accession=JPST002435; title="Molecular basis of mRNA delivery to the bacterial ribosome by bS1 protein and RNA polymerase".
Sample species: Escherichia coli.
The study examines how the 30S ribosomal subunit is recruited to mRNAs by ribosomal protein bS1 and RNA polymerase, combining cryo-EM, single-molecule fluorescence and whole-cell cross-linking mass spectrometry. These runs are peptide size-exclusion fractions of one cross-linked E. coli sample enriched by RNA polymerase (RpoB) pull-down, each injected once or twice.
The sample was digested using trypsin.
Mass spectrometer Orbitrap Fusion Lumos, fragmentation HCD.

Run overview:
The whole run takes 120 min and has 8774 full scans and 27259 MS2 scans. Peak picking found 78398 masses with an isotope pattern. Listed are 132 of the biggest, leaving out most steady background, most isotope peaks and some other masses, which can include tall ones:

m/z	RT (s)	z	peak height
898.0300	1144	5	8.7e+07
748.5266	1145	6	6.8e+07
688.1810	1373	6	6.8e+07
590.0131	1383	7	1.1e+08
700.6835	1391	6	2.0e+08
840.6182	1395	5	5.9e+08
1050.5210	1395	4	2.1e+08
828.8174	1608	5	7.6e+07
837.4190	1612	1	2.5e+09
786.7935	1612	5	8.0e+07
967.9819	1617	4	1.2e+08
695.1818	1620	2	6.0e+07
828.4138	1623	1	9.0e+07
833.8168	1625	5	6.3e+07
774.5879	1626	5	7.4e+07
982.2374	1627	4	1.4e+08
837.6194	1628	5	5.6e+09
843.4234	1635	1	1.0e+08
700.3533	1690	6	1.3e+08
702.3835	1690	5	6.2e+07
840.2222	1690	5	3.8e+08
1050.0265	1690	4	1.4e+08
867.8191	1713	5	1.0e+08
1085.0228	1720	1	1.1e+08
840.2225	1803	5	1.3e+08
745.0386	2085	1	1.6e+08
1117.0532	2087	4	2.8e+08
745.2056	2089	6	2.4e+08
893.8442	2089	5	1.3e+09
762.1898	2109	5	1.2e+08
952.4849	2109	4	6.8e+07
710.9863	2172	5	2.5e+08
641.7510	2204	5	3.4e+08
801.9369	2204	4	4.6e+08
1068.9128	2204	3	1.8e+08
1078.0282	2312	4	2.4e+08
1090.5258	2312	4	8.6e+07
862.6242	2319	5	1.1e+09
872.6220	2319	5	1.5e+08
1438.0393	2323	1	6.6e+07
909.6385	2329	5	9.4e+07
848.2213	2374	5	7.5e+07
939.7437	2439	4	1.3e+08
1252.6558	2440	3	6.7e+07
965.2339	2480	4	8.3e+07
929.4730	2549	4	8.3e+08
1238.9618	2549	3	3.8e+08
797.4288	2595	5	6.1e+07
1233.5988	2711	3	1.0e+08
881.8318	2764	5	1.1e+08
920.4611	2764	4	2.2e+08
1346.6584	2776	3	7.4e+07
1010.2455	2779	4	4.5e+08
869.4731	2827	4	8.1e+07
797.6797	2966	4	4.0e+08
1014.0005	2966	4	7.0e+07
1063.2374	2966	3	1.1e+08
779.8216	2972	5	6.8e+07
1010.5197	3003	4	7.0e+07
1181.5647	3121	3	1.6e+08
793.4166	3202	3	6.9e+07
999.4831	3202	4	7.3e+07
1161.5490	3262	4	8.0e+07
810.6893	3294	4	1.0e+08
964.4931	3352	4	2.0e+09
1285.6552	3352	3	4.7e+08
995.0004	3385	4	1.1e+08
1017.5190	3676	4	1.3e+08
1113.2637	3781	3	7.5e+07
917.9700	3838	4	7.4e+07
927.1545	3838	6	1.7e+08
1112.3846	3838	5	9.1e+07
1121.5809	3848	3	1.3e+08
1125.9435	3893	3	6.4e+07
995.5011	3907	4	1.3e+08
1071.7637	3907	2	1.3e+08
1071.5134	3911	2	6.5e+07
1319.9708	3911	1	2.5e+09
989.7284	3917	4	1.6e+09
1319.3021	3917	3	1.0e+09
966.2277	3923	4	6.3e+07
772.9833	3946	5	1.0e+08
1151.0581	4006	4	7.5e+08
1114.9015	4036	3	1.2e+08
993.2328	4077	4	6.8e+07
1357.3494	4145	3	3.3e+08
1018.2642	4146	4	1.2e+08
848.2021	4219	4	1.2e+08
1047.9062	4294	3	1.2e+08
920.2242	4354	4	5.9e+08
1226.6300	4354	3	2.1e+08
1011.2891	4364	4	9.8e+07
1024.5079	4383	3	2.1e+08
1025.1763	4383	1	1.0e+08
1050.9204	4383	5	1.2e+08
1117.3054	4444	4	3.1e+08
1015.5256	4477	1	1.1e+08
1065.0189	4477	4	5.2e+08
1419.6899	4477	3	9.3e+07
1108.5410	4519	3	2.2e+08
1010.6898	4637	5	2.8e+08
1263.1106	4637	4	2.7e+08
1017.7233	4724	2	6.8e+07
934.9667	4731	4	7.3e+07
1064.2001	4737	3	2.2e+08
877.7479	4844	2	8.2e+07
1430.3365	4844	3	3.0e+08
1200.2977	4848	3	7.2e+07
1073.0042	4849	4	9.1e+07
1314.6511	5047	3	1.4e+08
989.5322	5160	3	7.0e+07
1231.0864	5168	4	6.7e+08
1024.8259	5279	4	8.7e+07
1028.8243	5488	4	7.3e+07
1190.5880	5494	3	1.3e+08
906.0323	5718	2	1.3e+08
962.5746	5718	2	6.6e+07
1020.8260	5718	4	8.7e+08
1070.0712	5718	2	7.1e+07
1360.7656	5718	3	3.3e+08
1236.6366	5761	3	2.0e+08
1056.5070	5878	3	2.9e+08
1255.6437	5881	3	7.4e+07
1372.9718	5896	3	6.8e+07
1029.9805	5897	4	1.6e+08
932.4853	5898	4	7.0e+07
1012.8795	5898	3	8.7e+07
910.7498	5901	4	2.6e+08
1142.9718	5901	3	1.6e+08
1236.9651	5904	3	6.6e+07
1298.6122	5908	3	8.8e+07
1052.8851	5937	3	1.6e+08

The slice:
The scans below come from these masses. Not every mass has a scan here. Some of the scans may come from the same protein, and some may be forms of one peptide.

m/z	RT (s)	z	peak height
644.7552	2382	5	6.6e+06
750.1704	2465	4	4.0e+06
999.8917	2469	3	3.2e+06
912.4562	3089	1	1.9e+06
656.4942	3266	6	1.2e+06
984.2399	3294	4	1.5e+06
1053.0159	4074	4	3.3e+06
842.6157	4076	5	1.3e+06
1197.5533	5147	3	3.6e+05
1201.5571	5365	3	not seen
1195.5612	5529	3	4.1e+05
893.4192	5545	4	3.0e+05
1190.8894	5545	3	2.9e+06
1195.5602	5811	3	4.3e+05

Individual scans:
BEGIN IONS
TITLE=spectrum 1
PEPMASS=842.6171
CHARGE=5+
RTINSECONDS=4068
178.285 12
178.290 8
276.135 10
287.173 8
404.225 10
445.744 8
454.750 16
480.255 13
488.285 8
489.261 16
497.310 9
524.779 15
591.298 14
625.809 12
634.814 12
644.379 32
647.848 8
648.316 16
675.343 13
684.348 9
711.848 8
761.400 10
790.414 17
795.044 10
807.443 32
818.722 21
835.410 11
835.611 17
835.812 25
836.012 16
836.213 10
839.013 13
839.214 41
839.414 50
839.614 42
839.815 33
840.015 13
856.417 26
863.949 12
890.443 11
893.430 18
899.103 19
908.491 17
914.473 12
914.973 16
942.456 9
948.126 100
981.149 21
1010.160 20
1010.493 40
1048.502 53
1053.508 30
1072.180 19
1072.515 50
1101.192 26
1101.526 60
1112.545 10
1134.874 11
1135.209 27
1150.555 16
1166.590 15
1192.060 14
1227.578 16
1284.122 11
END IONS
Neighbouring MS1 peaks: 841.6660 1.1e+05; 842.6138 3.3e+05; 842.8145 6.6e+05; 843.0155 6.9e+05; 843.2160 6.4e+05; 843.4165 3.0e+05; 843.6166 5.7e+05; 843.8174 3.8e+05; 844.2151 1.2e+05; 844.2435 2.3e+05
Fragment matches: y23+++ (948.126); y28+++ isotope (1101.526); y26+++ (1048.502); y27+++ isotope (1072.515); p-NH3^5 isotope (839.414); p-NH3^5 2nd isotope (839.614); p-NH3^5 (839.214); y25+++ isotope (1010.493); p-NH3^5 3rd isotope (839.815); b7 (807.443); b6 (644.379); y8 (1053.508); y29+++ isotope (1135.209); y28+++ (1101.192); y21+++ (856.417); y24+++ (981.149); y20+++ (818.722); y25+++ (1010.160); y27+++ (1072.180); y22+++ (899.103); y13++ (790.414); b8 (908.491); y15++ isotope (914.973); b9-H2O++ (489.261); y5 (648.316); b8++ (454.750); y20++ (1227.578); b10-H2O++ (524.779); y9 (1166.590); y19++ (1192.060); b11++ (591.298); b13-H2O++ (675.343); p-H2O^5 (839.013); y15++ (914.473); b12++ (634.814); b12-H2O++ (625.809); y14++ (863.949); y7 (890.443); y21++ (1284.122); y29+++ (1134.874); y19+++ (795.044); internal FQ (276.135); b7++ (404.225); y6 (761.400); b5 (497.310); b13++ (684.348); b8-H2O++ (445.744); y4 (488.285); b3 (287.173); y10++ (647.848)
Top candidate: TGKPIFYTSADSVFQIAC(cam)HEETFGLDKLYELC(cam)EIAR
Assignment confidence: 0.99
Competing matches: none found
Protein: Phosphopentomutase (deoB, P0A6K8)

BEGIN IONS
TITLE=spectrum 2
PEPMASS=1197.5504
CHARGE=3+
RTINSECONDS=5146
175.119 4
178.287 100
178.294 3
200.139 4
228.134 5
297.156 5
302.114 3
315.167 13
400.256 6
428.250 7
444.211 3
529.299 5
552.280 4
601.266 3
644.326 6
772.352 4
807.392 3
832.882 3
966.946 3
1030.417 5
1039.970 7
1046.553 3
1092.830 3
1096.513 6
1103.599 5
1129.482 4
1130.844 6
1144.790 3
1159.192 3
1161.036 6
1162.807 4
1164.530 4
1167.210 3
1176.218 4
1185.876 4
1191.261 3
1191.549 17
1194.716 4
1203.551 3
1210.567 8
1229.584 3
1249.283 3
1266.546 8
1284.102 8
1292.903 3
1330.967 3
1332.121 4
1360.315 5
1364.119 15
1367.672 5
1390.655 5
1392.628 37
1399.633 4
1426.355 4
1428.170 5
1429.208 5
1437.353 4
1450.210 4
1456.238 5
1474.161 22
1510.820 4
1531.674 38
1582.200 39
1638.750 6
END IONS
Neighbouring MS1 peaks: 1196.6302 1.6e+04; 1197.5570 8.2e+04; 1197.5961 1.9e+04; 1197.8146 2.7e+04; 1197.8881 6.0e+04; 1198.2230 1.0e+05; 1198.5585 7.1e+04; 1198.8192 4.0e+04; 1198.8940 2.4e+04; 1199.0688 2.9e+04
Fragment matches: y27++ (1582.200); y26++ (1531.674); y24++ (1392.628); y25++ (1474.161); p-H2O+++ (1191.549); y23++ (1364.119); b3 (315.167); y10 (1266.546); y21++ (1210.567); y22++ (1284.102); b4 (428.250); y18++ (1039.970); y20++ (1161.036); b6 (644.326); y29+++ (1130.844); a4 (400.256); y28++ (1638.750); y19++ (1096.513); y8 (1030.417); b5 (529.299); internal NL (228.134); b3-H2O (297.156); p-CH4SO+++ (1176.218); y9 (1129.482); internal NL-CO (200.139); y30+++ (1164.530); b12 (1399.633); y4 (552.280); y23-CH4SO++ (1332.121); y14++ (832.882); b7 (807.392); y28+++ (1092.830); internal NLTD (444.211); y17-NH3++ (966.946)
Top candidate: VTNLTDYGC(cam)FVEIEEGVEGLVHVSEM(ox)DW(kyn)TNK
Assignment confidence: 0.85
Competing matches: none found
Protein: Small ribosomal subunit protein bS1 (rpsA, P0AG69)

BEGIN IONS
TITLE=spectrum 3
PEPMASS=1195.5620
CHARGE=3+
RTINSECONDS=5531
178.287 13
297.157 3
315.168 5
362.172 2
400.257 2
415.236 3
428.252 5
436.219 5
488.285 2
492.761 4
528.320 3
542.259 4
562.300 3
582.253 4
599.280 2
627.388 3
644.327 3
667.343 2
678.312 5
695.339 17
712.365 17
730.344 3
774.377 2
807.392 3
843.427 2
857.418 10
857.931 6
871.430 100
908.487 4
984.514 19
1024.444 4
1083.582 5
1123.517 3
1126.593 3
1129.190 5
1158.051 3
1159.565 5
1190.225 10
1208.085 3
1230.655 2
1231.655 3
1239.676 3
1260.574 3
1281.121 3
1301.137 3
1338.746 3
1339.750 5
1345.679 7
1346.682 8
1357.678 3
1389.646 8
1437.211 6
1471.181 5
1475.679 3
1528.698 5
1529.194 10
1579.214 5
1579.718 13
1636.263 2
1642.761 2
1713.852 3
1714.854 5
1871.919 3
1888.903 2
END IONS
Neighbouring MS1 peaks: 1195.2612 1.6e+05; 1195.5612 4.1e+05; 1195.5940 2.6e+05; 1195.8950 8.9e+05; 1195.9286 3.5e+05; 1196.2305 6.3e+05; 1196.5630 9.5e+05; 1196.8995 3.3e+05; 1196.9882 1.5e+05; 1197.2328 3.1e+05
Fragment matches: none made
Top candidate: no peptide assigned

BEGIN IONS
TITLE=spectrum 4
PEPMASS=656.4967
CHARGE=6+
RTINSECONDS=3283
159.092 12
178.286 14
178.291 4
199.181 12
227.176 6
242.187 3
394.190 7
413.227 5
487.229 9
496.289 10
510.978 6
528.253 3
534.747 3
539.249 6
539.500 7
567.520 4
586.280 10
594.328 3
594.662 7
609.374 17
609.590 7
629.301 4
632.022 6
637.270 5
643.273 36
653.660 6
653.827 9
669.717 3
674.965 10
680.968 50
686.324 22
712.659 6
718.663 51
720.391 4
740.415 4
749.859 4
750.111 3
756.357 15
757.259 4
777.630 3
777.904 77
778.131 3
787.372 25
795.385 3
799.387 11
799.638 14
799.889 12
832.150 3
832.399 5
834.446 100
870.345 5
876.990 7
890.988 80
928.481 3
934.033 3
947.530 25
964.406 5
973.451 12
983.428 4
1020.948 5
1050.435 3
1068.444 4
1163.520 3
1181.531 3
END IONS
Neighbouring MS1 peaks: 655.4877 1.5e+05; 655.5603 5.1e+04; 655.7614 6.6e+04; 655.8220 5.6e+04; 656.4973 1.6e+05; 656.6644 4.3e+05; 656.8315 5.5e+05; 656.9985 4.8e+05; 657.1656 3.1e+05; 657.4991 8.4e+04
Fragment matches: b14++ (834.446); b15++ (890.988); b13++ (777.904); y19+++ (718.663); y18+++ (680.968); y17+++ (643.273); b16++ (947.530); y7 (787.372); y6 (686.324); b5 (609.374); y20+++ (756.357); immonium W (159.092); internal LL-CO (199.181); y8 (973.451); b4 (496.289); y10++ (586.280); y8++ (487.229); p-NH3^6 isotope (653.827); y16+++ (609.590); y7++ (394.190); internal LL (227.176); p-NH3^6 (653.660); b16+++ (632.022); y3 (413.227); y18++ (1020.948); y17++ (964.406); y22+++ (832.399); y5 (629.301); b12++ (720.391); b6 (740.415); b17+++ (669.717); b15+++ (594.328); y4 (528.253)
Top candidate: RLPELMSLLRDDDILILTADHGC(cam)DPTWTGTDHTR
Assignment confidence: 0.99
Competing matches: none found
Protein: Phosphopentomutase (deoB, P0A6K8)

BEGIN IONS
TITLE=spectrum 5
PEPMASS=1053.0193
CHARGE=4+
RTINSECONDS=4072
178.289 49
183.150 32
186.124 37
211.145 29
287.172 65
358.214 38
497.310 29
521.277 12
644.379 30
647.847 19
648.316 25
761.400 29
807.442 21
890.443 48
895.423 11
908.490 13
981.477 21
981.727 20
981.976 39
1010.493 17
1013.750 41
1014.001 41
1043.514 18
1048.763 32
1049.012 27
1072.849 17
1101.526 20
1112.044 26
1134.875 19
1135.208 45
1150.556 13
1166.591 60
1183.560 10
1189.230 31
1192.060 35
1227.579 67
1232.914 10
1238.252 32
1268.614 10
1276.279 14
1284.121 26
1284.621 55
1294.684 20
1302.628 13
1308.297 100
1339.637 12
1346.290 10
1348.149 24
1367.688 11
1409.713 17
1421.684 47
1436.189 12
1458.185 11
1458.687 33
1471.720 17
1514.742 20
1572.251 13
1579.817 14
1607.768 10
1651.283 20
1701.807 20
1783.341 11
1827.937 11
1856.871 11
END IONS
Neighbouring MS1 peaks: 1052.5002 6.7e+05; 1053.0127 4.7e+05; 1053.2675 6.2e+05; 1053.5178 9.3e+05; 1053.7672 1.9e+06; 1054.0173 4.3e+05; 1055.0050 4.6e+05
Same neutral mass as scan 1, at another charge and at about the same time. Shared peaks include scan 1's y6, y7, y9, y10++, y19++, y20++, y21++ and y29+++.
Fragment matches: y33+++ (1308.297); y20++ (1227.579); b3 (287.172); y9 (1166.591); y21++ isotope (1284.621); y7 (890.443); y23++ (1421.684); y29+++ isotope (1135.208); y33++++ 2nd isotope (981.976); internal PIF (358.214); internal GK (186.124); y19++ (1192.060); b26++ isotope (1458.687); internal PI-CO (183.150); y31+++ (1238.252); p-NH3++++ (1048.763); y30+++ (1189.230); b6 (644.379); b5 (497.310); y6 (761.400); internal PI (211.145); p-NH3++++ isotope (1049.012); y18++ (1112.044); y21++ (1284.121); y5 (648.316); y22++ (1348.149); y33++++ (981.477); b7 (807.442); y29++ (1701.807); y28++ (1651.283); y10 (1294.684); y33++++ isotope (981.727); y29+++ (1134.875); y10++ (647.847); y17++ (1043.514); y11 (1409.713); y13 (1579.817); y26++ (1572.251); b8 (908.490); y22-NH3++ (1339.637); internal PIFY (521.277); b13 (1367.688); b26++ (1458.185); y31++ (1856.871); y30++ (1783.341); y15 (1827.937); y27++ (1607.768); b12 (1268.614)
Top candidate: TGKPIFYTSADSVFQIAC(cam)HEETFGLDKLYELC(cam)EIAR
Assignment confidence: 0.99
Competing matches: none found
Protein: Phosphopentomutase (deoB, P0A6K8)

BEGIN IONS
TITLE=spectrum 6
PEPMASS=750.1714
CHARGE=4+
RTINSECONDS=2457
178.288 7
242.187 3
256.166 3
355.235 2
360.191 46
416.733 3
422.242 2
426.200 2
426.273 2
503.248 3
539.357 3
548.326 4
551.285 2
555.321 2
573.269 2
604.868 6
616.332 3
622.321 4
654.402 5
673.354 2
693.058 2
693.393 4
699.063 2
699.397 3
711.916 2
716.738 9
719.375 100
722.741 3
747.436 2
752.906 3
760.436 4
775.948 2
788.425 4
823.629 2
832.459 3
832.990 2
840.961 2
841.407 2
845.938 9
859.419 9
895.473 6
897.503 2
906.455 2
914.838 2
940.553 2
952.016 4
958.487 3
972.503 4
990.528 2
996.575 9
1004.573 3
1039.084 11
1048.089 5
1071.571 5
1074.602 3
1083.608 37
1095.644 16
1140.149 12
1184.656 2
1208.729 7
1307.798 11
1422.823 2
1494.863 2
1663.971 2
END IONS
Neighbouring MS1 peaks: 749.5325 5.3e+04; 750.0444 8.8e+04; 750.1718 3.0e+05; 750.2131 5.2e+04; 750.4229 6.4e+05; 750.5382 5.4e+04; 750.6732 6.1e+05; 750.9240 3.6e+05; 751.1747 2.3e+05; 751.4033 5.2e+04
Fragment matches: y6 (719.375); y6++ (360.191); b22++ (1083.608); b11 (1095.644); b23++ (1140.149); b21-H2O++ (1039.084); b13 (1307.798); y16++ (845.938); b10 (996.575); b12 (1208.729); y17++ (895.473); b12++ (604.868); b21++ (1048.089); b13++ (654.402); y18++ (952.016); y5 (622.321); y15++ (788.425); b11++ (548.326); b23+++ (760.436); b22-H2O++ (1074.602); b22+++ (722.741); y14++ (752.906); b20++ (1004.573); b21+++ isotope (699.397); y7++ (416.733); y7 (832.459); internal LK (242.187); b6 (539.357); b3 (256.166); b5 (426.273); y4 (551.285); internal PAEQ (426.200); b17 (1663.971); b14++ (711.916); b21+++ (699.063); b14 (1422.823); y26+++ (914.838); b9 (897.503); y9 (990.528); b15++ (747.436); b4 (355.235); b16++ (775.948); y3 (422.242); internal PAEQF (573.269)
Top candidate: GVVVAIDKDVVLVDAGLKSESAIPAEQFK
Assignment confidence: 0.99
Competing matches: none found
Protein: Small ribosomal subunit protein bS1 (rpsA, P0AG69)

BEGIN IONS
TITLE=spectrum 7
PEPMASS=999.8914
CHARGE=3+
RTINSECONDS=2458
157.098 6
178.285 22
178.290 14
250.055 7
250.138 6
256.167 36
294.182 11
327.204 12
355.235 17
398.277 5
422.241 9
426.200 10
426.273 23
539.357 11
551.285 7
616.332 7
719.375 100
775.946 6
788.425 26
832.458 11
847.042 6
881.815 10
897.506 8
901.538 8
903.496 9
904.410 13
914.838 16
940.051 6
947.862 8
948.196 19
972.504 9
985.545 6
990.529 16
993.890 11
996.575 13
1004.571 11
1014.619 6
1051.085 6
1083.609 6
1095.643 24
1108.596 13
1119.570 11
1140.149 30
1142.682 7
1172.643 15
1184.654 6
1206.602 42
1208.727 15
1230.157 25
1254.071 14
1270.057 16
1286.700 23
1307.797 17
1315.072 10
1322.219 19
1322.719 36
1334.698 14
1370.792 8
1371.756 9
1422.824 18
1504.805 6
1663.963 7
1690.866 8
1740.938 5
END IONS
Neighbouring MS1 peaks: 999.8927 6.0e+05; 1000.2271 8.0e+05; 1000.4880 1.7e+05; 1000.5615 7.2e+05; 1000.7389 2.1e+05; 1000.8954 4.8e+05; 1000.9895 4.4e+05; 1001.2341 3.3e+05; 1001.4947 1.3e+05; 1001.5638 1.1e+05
Same neutral mass as scan 6, at another charge and at about the same time. The peaks in common include scan 6's b23++, y3, y4, y6, y7, y9, y15++ and y26+++.
Fragment matches: y6 (719.375); y11 (1206.602); y25++ isotope (1322.719); b3 (256.167); b23++ (1140.149); y15++ (788.425); y23++ (1230.157); b11 (1095.643); y24++ (1286.700); b5 (426.273); y25++ (1322.219); y27+++ isotope (948.196); b14 (1422.824); b13 (1307.797); b4 (355.235); y26+++ (914.838); y9 (990.529); b12 (1208.727); y22++ (1172.643); y12 (1334.698); y21++ (1108.596); b10 (996.575); y10 (1119.570); b6 (539.357); p-H2O+++ (993.890); y2 (294.182); y7 (832.458); b20++ (1004.571); internal PAEQ (426.200); y3 (422.241); y8 (903.496); y26++ (1371.756); y16 (1690.866); b9 (897.506); y27+++ (947.862); b17 (1663.963); y4 (551.285); b19++ (940.051); y14 (1504.805); y20++ (1051.085); b22++ (1083.609); b2 (157.098); b16++ (775.946); a5 (398.277)
Top candidate: GVVVAIDKDVVLVDAGLKSESAIPAEQFK
Assignment confidence: 0.99
Competing matches: none found
Protein: Small ribosomal subunit protein bS1 (rpsA, P0AG69)

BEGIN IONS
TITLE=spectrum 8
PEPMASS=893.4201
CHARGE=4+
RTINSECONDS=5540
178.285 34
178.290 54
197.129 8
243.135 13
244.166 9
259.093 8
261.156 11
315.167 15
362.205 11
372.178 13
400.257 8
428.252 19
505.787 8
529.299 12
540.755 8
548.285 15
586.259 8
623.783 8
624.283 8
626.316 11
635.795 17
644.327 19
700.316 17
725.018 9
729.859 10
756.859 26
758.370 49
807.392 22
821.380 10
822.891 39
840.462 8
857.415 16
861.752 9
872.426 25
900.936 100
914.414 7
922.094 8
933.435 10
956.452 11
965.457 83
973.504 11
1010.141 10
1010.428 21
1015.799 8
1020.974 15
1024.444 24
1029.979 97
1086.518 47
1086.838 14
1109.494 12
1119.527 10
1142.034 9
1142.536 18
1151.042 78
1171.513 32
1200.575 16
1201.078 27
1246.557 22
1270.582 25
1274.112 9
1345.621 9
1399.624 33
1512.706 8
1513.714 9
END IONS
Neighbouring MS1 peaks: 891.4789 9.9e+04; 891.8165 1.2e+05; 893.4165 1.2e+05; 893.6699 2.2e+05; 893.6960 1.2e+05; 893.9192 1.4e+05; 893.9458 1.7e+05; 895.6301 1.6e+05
Compared with scan 2, the neutral mass is about 19.98 Da lighter. The peaks in common include that scan's b3, b4, b5, b6, b7 and b12. Shifted by that mass, divided by the ion's charge: scan 2's y8 to 1010.428, y9 to 1109.494, y10 to 1246.557, y14++ to 822.891, y18++ to 1029.979.
Fragment matches: y16++ (900.936); y18++ (1029.979); y17++ (965.457); y20++ (1151.042); y13++ (758.370); y19++ (1086.518); y14++ (822.891); b12 (1399.624); b10 (1171.513); y21++ isotope (1201.078); y15++ (872.426); b11 (1270.582); b9 (1024.444); b7 (807.392); y10 (1246.557); y8 (1010.428); b4 (428.252); b6 (644.327); y20-NH3++ (1142.536); y21++ (1200.575); y4 (548.285); y18-H2O++ (1020.974); b3 (315.167); internal EIE (372.178); internal EI (243.135); b5 (529.299); y9 (1109.494); y2 (261.156); y17-H2O++ (956.452); b6-H2O (626.316); y3 (362.205); y12++ (729.859); b13 isotope (1513.714); y11 (1345.621); y20-H2O++ (1142.034); y22++ (1274.112); a4 (400.257); y10++ isotope (624.283); b13 (1512.706); y24+++ (922.094); internal EE (259.093); y10++ (623.783)
Top candidate: VTNLTDYGC(cam)FVEIEEGVEGLVHVSEMDWTNK
Assignment confidence: 0.99
Competing matches: none found
Protein: Small ribosomal subunit protein bS1 (rpsA, P0AG69)

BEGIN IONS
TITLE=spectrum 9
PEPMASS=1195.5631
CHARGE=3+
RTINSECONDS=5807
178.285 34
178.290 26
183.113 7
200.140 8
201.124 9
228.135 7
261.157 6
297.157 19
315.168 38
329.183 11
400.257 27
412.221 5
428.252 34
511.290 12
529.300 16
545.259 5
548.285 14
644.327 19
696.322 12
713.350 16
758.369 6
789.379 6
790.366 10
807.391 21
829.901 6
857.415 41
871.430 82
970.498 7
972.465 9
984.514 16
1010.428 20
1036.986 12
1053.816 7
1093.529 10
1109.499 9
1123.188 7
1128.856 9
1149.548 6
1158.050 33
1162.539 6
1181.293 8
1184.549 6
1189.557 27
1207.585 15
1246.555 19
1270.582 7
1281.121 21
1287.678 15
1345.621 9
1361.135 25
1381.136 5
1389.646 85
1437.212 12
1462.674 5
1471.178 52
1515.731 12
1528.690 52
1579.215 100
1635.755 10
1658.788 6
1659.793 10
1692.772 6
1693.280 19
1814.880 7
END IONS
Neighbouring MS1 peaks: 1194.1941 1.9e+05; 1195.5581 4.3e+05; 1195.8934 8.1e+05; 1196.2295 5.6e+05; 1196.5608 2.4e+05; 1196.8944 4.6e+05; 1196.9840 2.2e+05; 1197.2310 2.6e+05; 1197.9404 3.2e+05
Against scan 8, the neutral mass is about 14.02 Da heavier. Recurring here: that scan's b11, y2, y4, y8, y9, y10, y11 and y13++. Shifted by that mass, divided by the ion's charge: scan 8's y14++ to 829.901, y17++ to 972.465, y18++ to 1036.986, y19++ to 1093.529, y20++ to 1158.050.
Fragment matches: y27++ (1579.215); y24++ (1389.646); y25++ (1471.178); y26++ (1528.690); b3 (315.168); b4 (428.252); y20++ (1158.050); p-H2O+++ (1189.557); a4 (400.257); y23++ (1361.135); b7 (807.391); y22++ (1281.121); y8 (1010.428); y29++ isotope (1693.280); b3-H2O (297.157); b6 (644.327); y10 (1246.555); b5 (529.300); y21++ (1207.585); y4 (548.285); y18++ (1036.986); b5-H2O (511.290); y13 (1515.731); internal TNL (329.183); y28++ (1635.755); y19++ (1093.529); b7-NH3 (790.366); y14 isotope (1659.793); y29+++ (1128.856); b2 (201.124); y11 (1345.621); y17++ (972.465); y9 (1109.499); internal NL-CO (200.140); internal NL (228.135); b2-H2O (183.113); y16 (1814.880); b11 (1270.582); y29++ (1692.772); y13++ (758.369); y30+++ (1162.539); y14 (1658.788); y14++ (829.901); b7-H2O (789.379); y2 (261.157); y24-NH3++ (1381.136); y25-NH3++ (1462.674)
Top candidate: VTNLTDYGC(cam)FVEIEEGVE(me)GLVHVSEMDWTNK
Assignment confidence: 0.90
Competing matches: none found
Protein: Small ribosomal subunit protein bS1 (rpsA, P0AG69)

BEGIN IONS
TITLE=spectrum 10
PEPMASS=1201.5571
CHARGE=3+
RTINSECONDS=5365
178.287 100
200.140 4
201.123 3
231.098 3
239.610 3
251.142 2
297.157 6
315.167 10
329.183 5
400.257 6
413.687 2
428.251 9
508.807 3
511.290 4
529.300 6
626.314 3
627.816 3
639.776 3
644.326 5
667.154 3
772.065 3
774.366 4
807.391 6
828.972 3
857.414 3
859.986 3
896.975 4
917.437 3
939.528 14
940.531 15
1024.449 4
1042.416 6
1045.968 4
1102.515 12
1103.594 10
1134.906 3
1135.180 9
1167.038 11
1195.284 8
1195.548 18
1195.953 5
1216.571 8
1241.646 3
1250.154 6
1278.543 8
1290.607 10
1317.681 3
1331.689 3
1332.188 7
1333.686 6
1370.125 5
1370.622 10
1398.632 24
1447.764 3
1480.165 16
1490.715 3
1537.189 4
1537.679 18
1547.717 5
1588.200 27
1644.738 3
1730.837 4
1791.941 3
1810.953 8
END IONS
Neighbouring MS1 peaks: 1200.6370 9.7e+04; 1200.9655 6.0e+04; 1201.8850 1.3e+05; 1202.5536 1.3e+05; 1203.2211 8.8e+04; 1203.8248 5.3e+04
Relative to scan 2, this peptide measures about 12.02 Da heavier. Shared peaks include that scan's b3, b4, b5, b6 and b7. Moved by the same mass, divided by the ion's charge: that scan's y8 to 1042.416, y10 to 1278.543, y18++ to 1045.968, y19++ to 1102.515, y20++ to 1167.038.
Fragment matches: y27++ (1588.200); y24++ (1398.632); p-H2O+++ (1195.548); y26++ (1537.679); y25++ (1480.165); y19++ (1102.515); y20++ (1167.038); y23++ isotope (1370.622); b3 (315.167); b4 (428.251); y21++ (1216.571); y10 (1278.543); b7 (807.391); b3-H2O (297.157); a4 (400.257); y8 (1042.416); b5 (529.300); b6 (644.326); y23++ (1370.125); internal TNL (329.183); y13 (1547.717); b5-H2O (511.290); y13++ (774.366); y18++ (1045.968); b9 (1024.449); y28++ (1644.738); b2 (201.123); b6-H2O (626.314); y10++ (639.776)
Top candidate: VTNLTDYGC(cam)FVEIEEGVEGLVHVSEM(ox)DW(ox)TNK
Assignment confidence: 0.65
Competing matches: none found
Protein: Small ribosomal subunit protein bS1 (rpsA, P0AG69), if the peptide is right

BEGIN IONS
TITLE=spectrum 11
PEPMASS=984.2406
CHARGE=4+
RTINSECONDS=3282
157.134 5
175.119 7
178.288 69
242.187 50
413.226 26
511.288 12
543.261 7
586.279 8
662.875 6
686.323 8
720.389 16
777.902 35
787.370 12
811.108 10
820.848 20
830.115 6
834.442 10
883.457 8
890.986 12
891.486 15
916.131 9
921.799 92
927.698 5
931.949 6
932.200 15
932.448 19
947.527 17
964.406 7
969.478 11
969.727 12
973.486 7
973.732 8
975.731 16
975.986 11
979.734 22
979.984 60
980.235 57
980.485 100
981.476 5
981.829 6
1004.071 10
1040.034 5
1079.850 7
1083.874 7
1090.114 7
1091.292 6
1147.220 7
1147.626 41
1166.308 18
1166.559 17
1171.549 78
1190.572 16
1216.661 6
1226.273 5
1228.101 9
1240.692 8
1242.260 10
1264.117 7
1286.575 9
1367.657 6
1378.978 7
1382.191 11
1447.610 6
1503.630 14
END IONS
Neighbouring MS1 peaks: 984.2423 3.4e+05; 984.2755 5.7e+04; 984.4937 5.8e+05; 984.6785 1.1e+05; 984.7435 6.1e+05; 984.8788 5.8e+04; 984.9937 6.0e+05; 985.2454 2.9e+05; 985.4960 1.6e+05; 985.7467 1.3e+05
Same neutral mass as scan 4, in a different charge state and at about the same time. Shared peaks include that scan's b14++, b15++, b16++, y3, y6, y7, y10++ and y17++.
Fragment matches: p-NH3++++ 2nd isotope (980.485); b24+++ (921.799); y10 (1171.549); p-NH3++++ (979.984); p-NH3++++ isotope (980.235); b20++ (1147.626); b13++ (777.902); y3 (413.226); p-H2O++++ (979.734); y14++ (820.848); b16++ (947.527); y21++ (1190.572); b12++ (720.389); b15++ isotope (891.486); y13 (1503.630); y7 (787.370); b15++ (890.986); b24++ (1382.191); b21+++ (811.108); b14++ (834.442); b17++ (1004.071); y11 (1286.575); y6 (686.323); b23+++ (883.457); y10++ (586.279); internal PTWTG (543.261); b19++ (1090.114); y1 (175.119); y17++ (964.406); b11++ (662.875); b22+++ (830.115)
Top candidate: RLPELMSLLRDDDILILTADHGC(cam)DPTWTGTDHTR
Assignment confidence: 0.99
Competing matches: none found
Protein: Phosphopentomutase (deoB, P0A6K8)

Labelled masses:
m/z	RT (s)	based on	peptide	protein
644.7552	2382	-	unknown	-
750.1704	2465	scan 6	GVVVAIDKDVVLVDAGLKSESAIPAEQFK	rpsA
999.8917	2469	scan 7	GVVVAIDKDVVLVDAGLKSESAIPAEQFK	rpsA
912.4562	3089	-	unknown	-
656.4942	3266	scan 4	RLPELMSLLRDDDILILTADHGC(cam)DPTWTGTDHTR	deoB
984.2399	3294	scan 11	RLPELMSLLRDDDILILTADHGC(cam)DPTWTGTDHTR	deoB
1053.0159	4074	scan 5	TGKPIFYTSADSVFQIAC(cam)HEETFGLDKLYELC(cam)EIAR	deoB
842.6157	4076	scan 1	TGKPIFYTSADSVFQIAC(cam)HEETFGLDKLYELC(cam)EIAR	deoB
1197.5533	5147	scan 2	VTNLTDYGC(cam)FVEIEEGVEGLVHVSEM(ox)DW(kyn)TNK	rpsA
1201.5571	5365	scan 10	VTNLTDYGC(cam)FVEIEEGVEGLVHVSEM(ox)DW(ox)TNK (uncertain)	rpsA, if the peptide is right
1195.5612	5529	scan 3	unknown	-
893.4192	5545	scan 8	VTNLTDYGC(cam)FVEIEEGVEGLVHVSEMDWTNK	rpsA
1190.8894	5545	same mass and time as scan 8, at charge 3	VTNLTDYGC(cam)FVEIEEGVEGLVHVSEMDWTNK	rpsA
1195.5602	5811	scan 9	VTNLTDYGC(cam)FVEIEEGVE(me)GLVHVSEMDWTNK	rpsA

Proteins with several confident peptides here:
- Scans 1, 4, 5 and 11: 2 peptides of Phosphopentomutase (deoB, P0A6K8). These scans cover residues 163-198 and 328-361 of its 407 residues.
- Scans 2, 6, 7, 8 and 9: 2 peptides of Small ribosomal subunit protein bS1 (rpsA, P0AG69). These scans cover residues 26-54 and 284-314 of its 557 residues. Scan 10 may belong here too.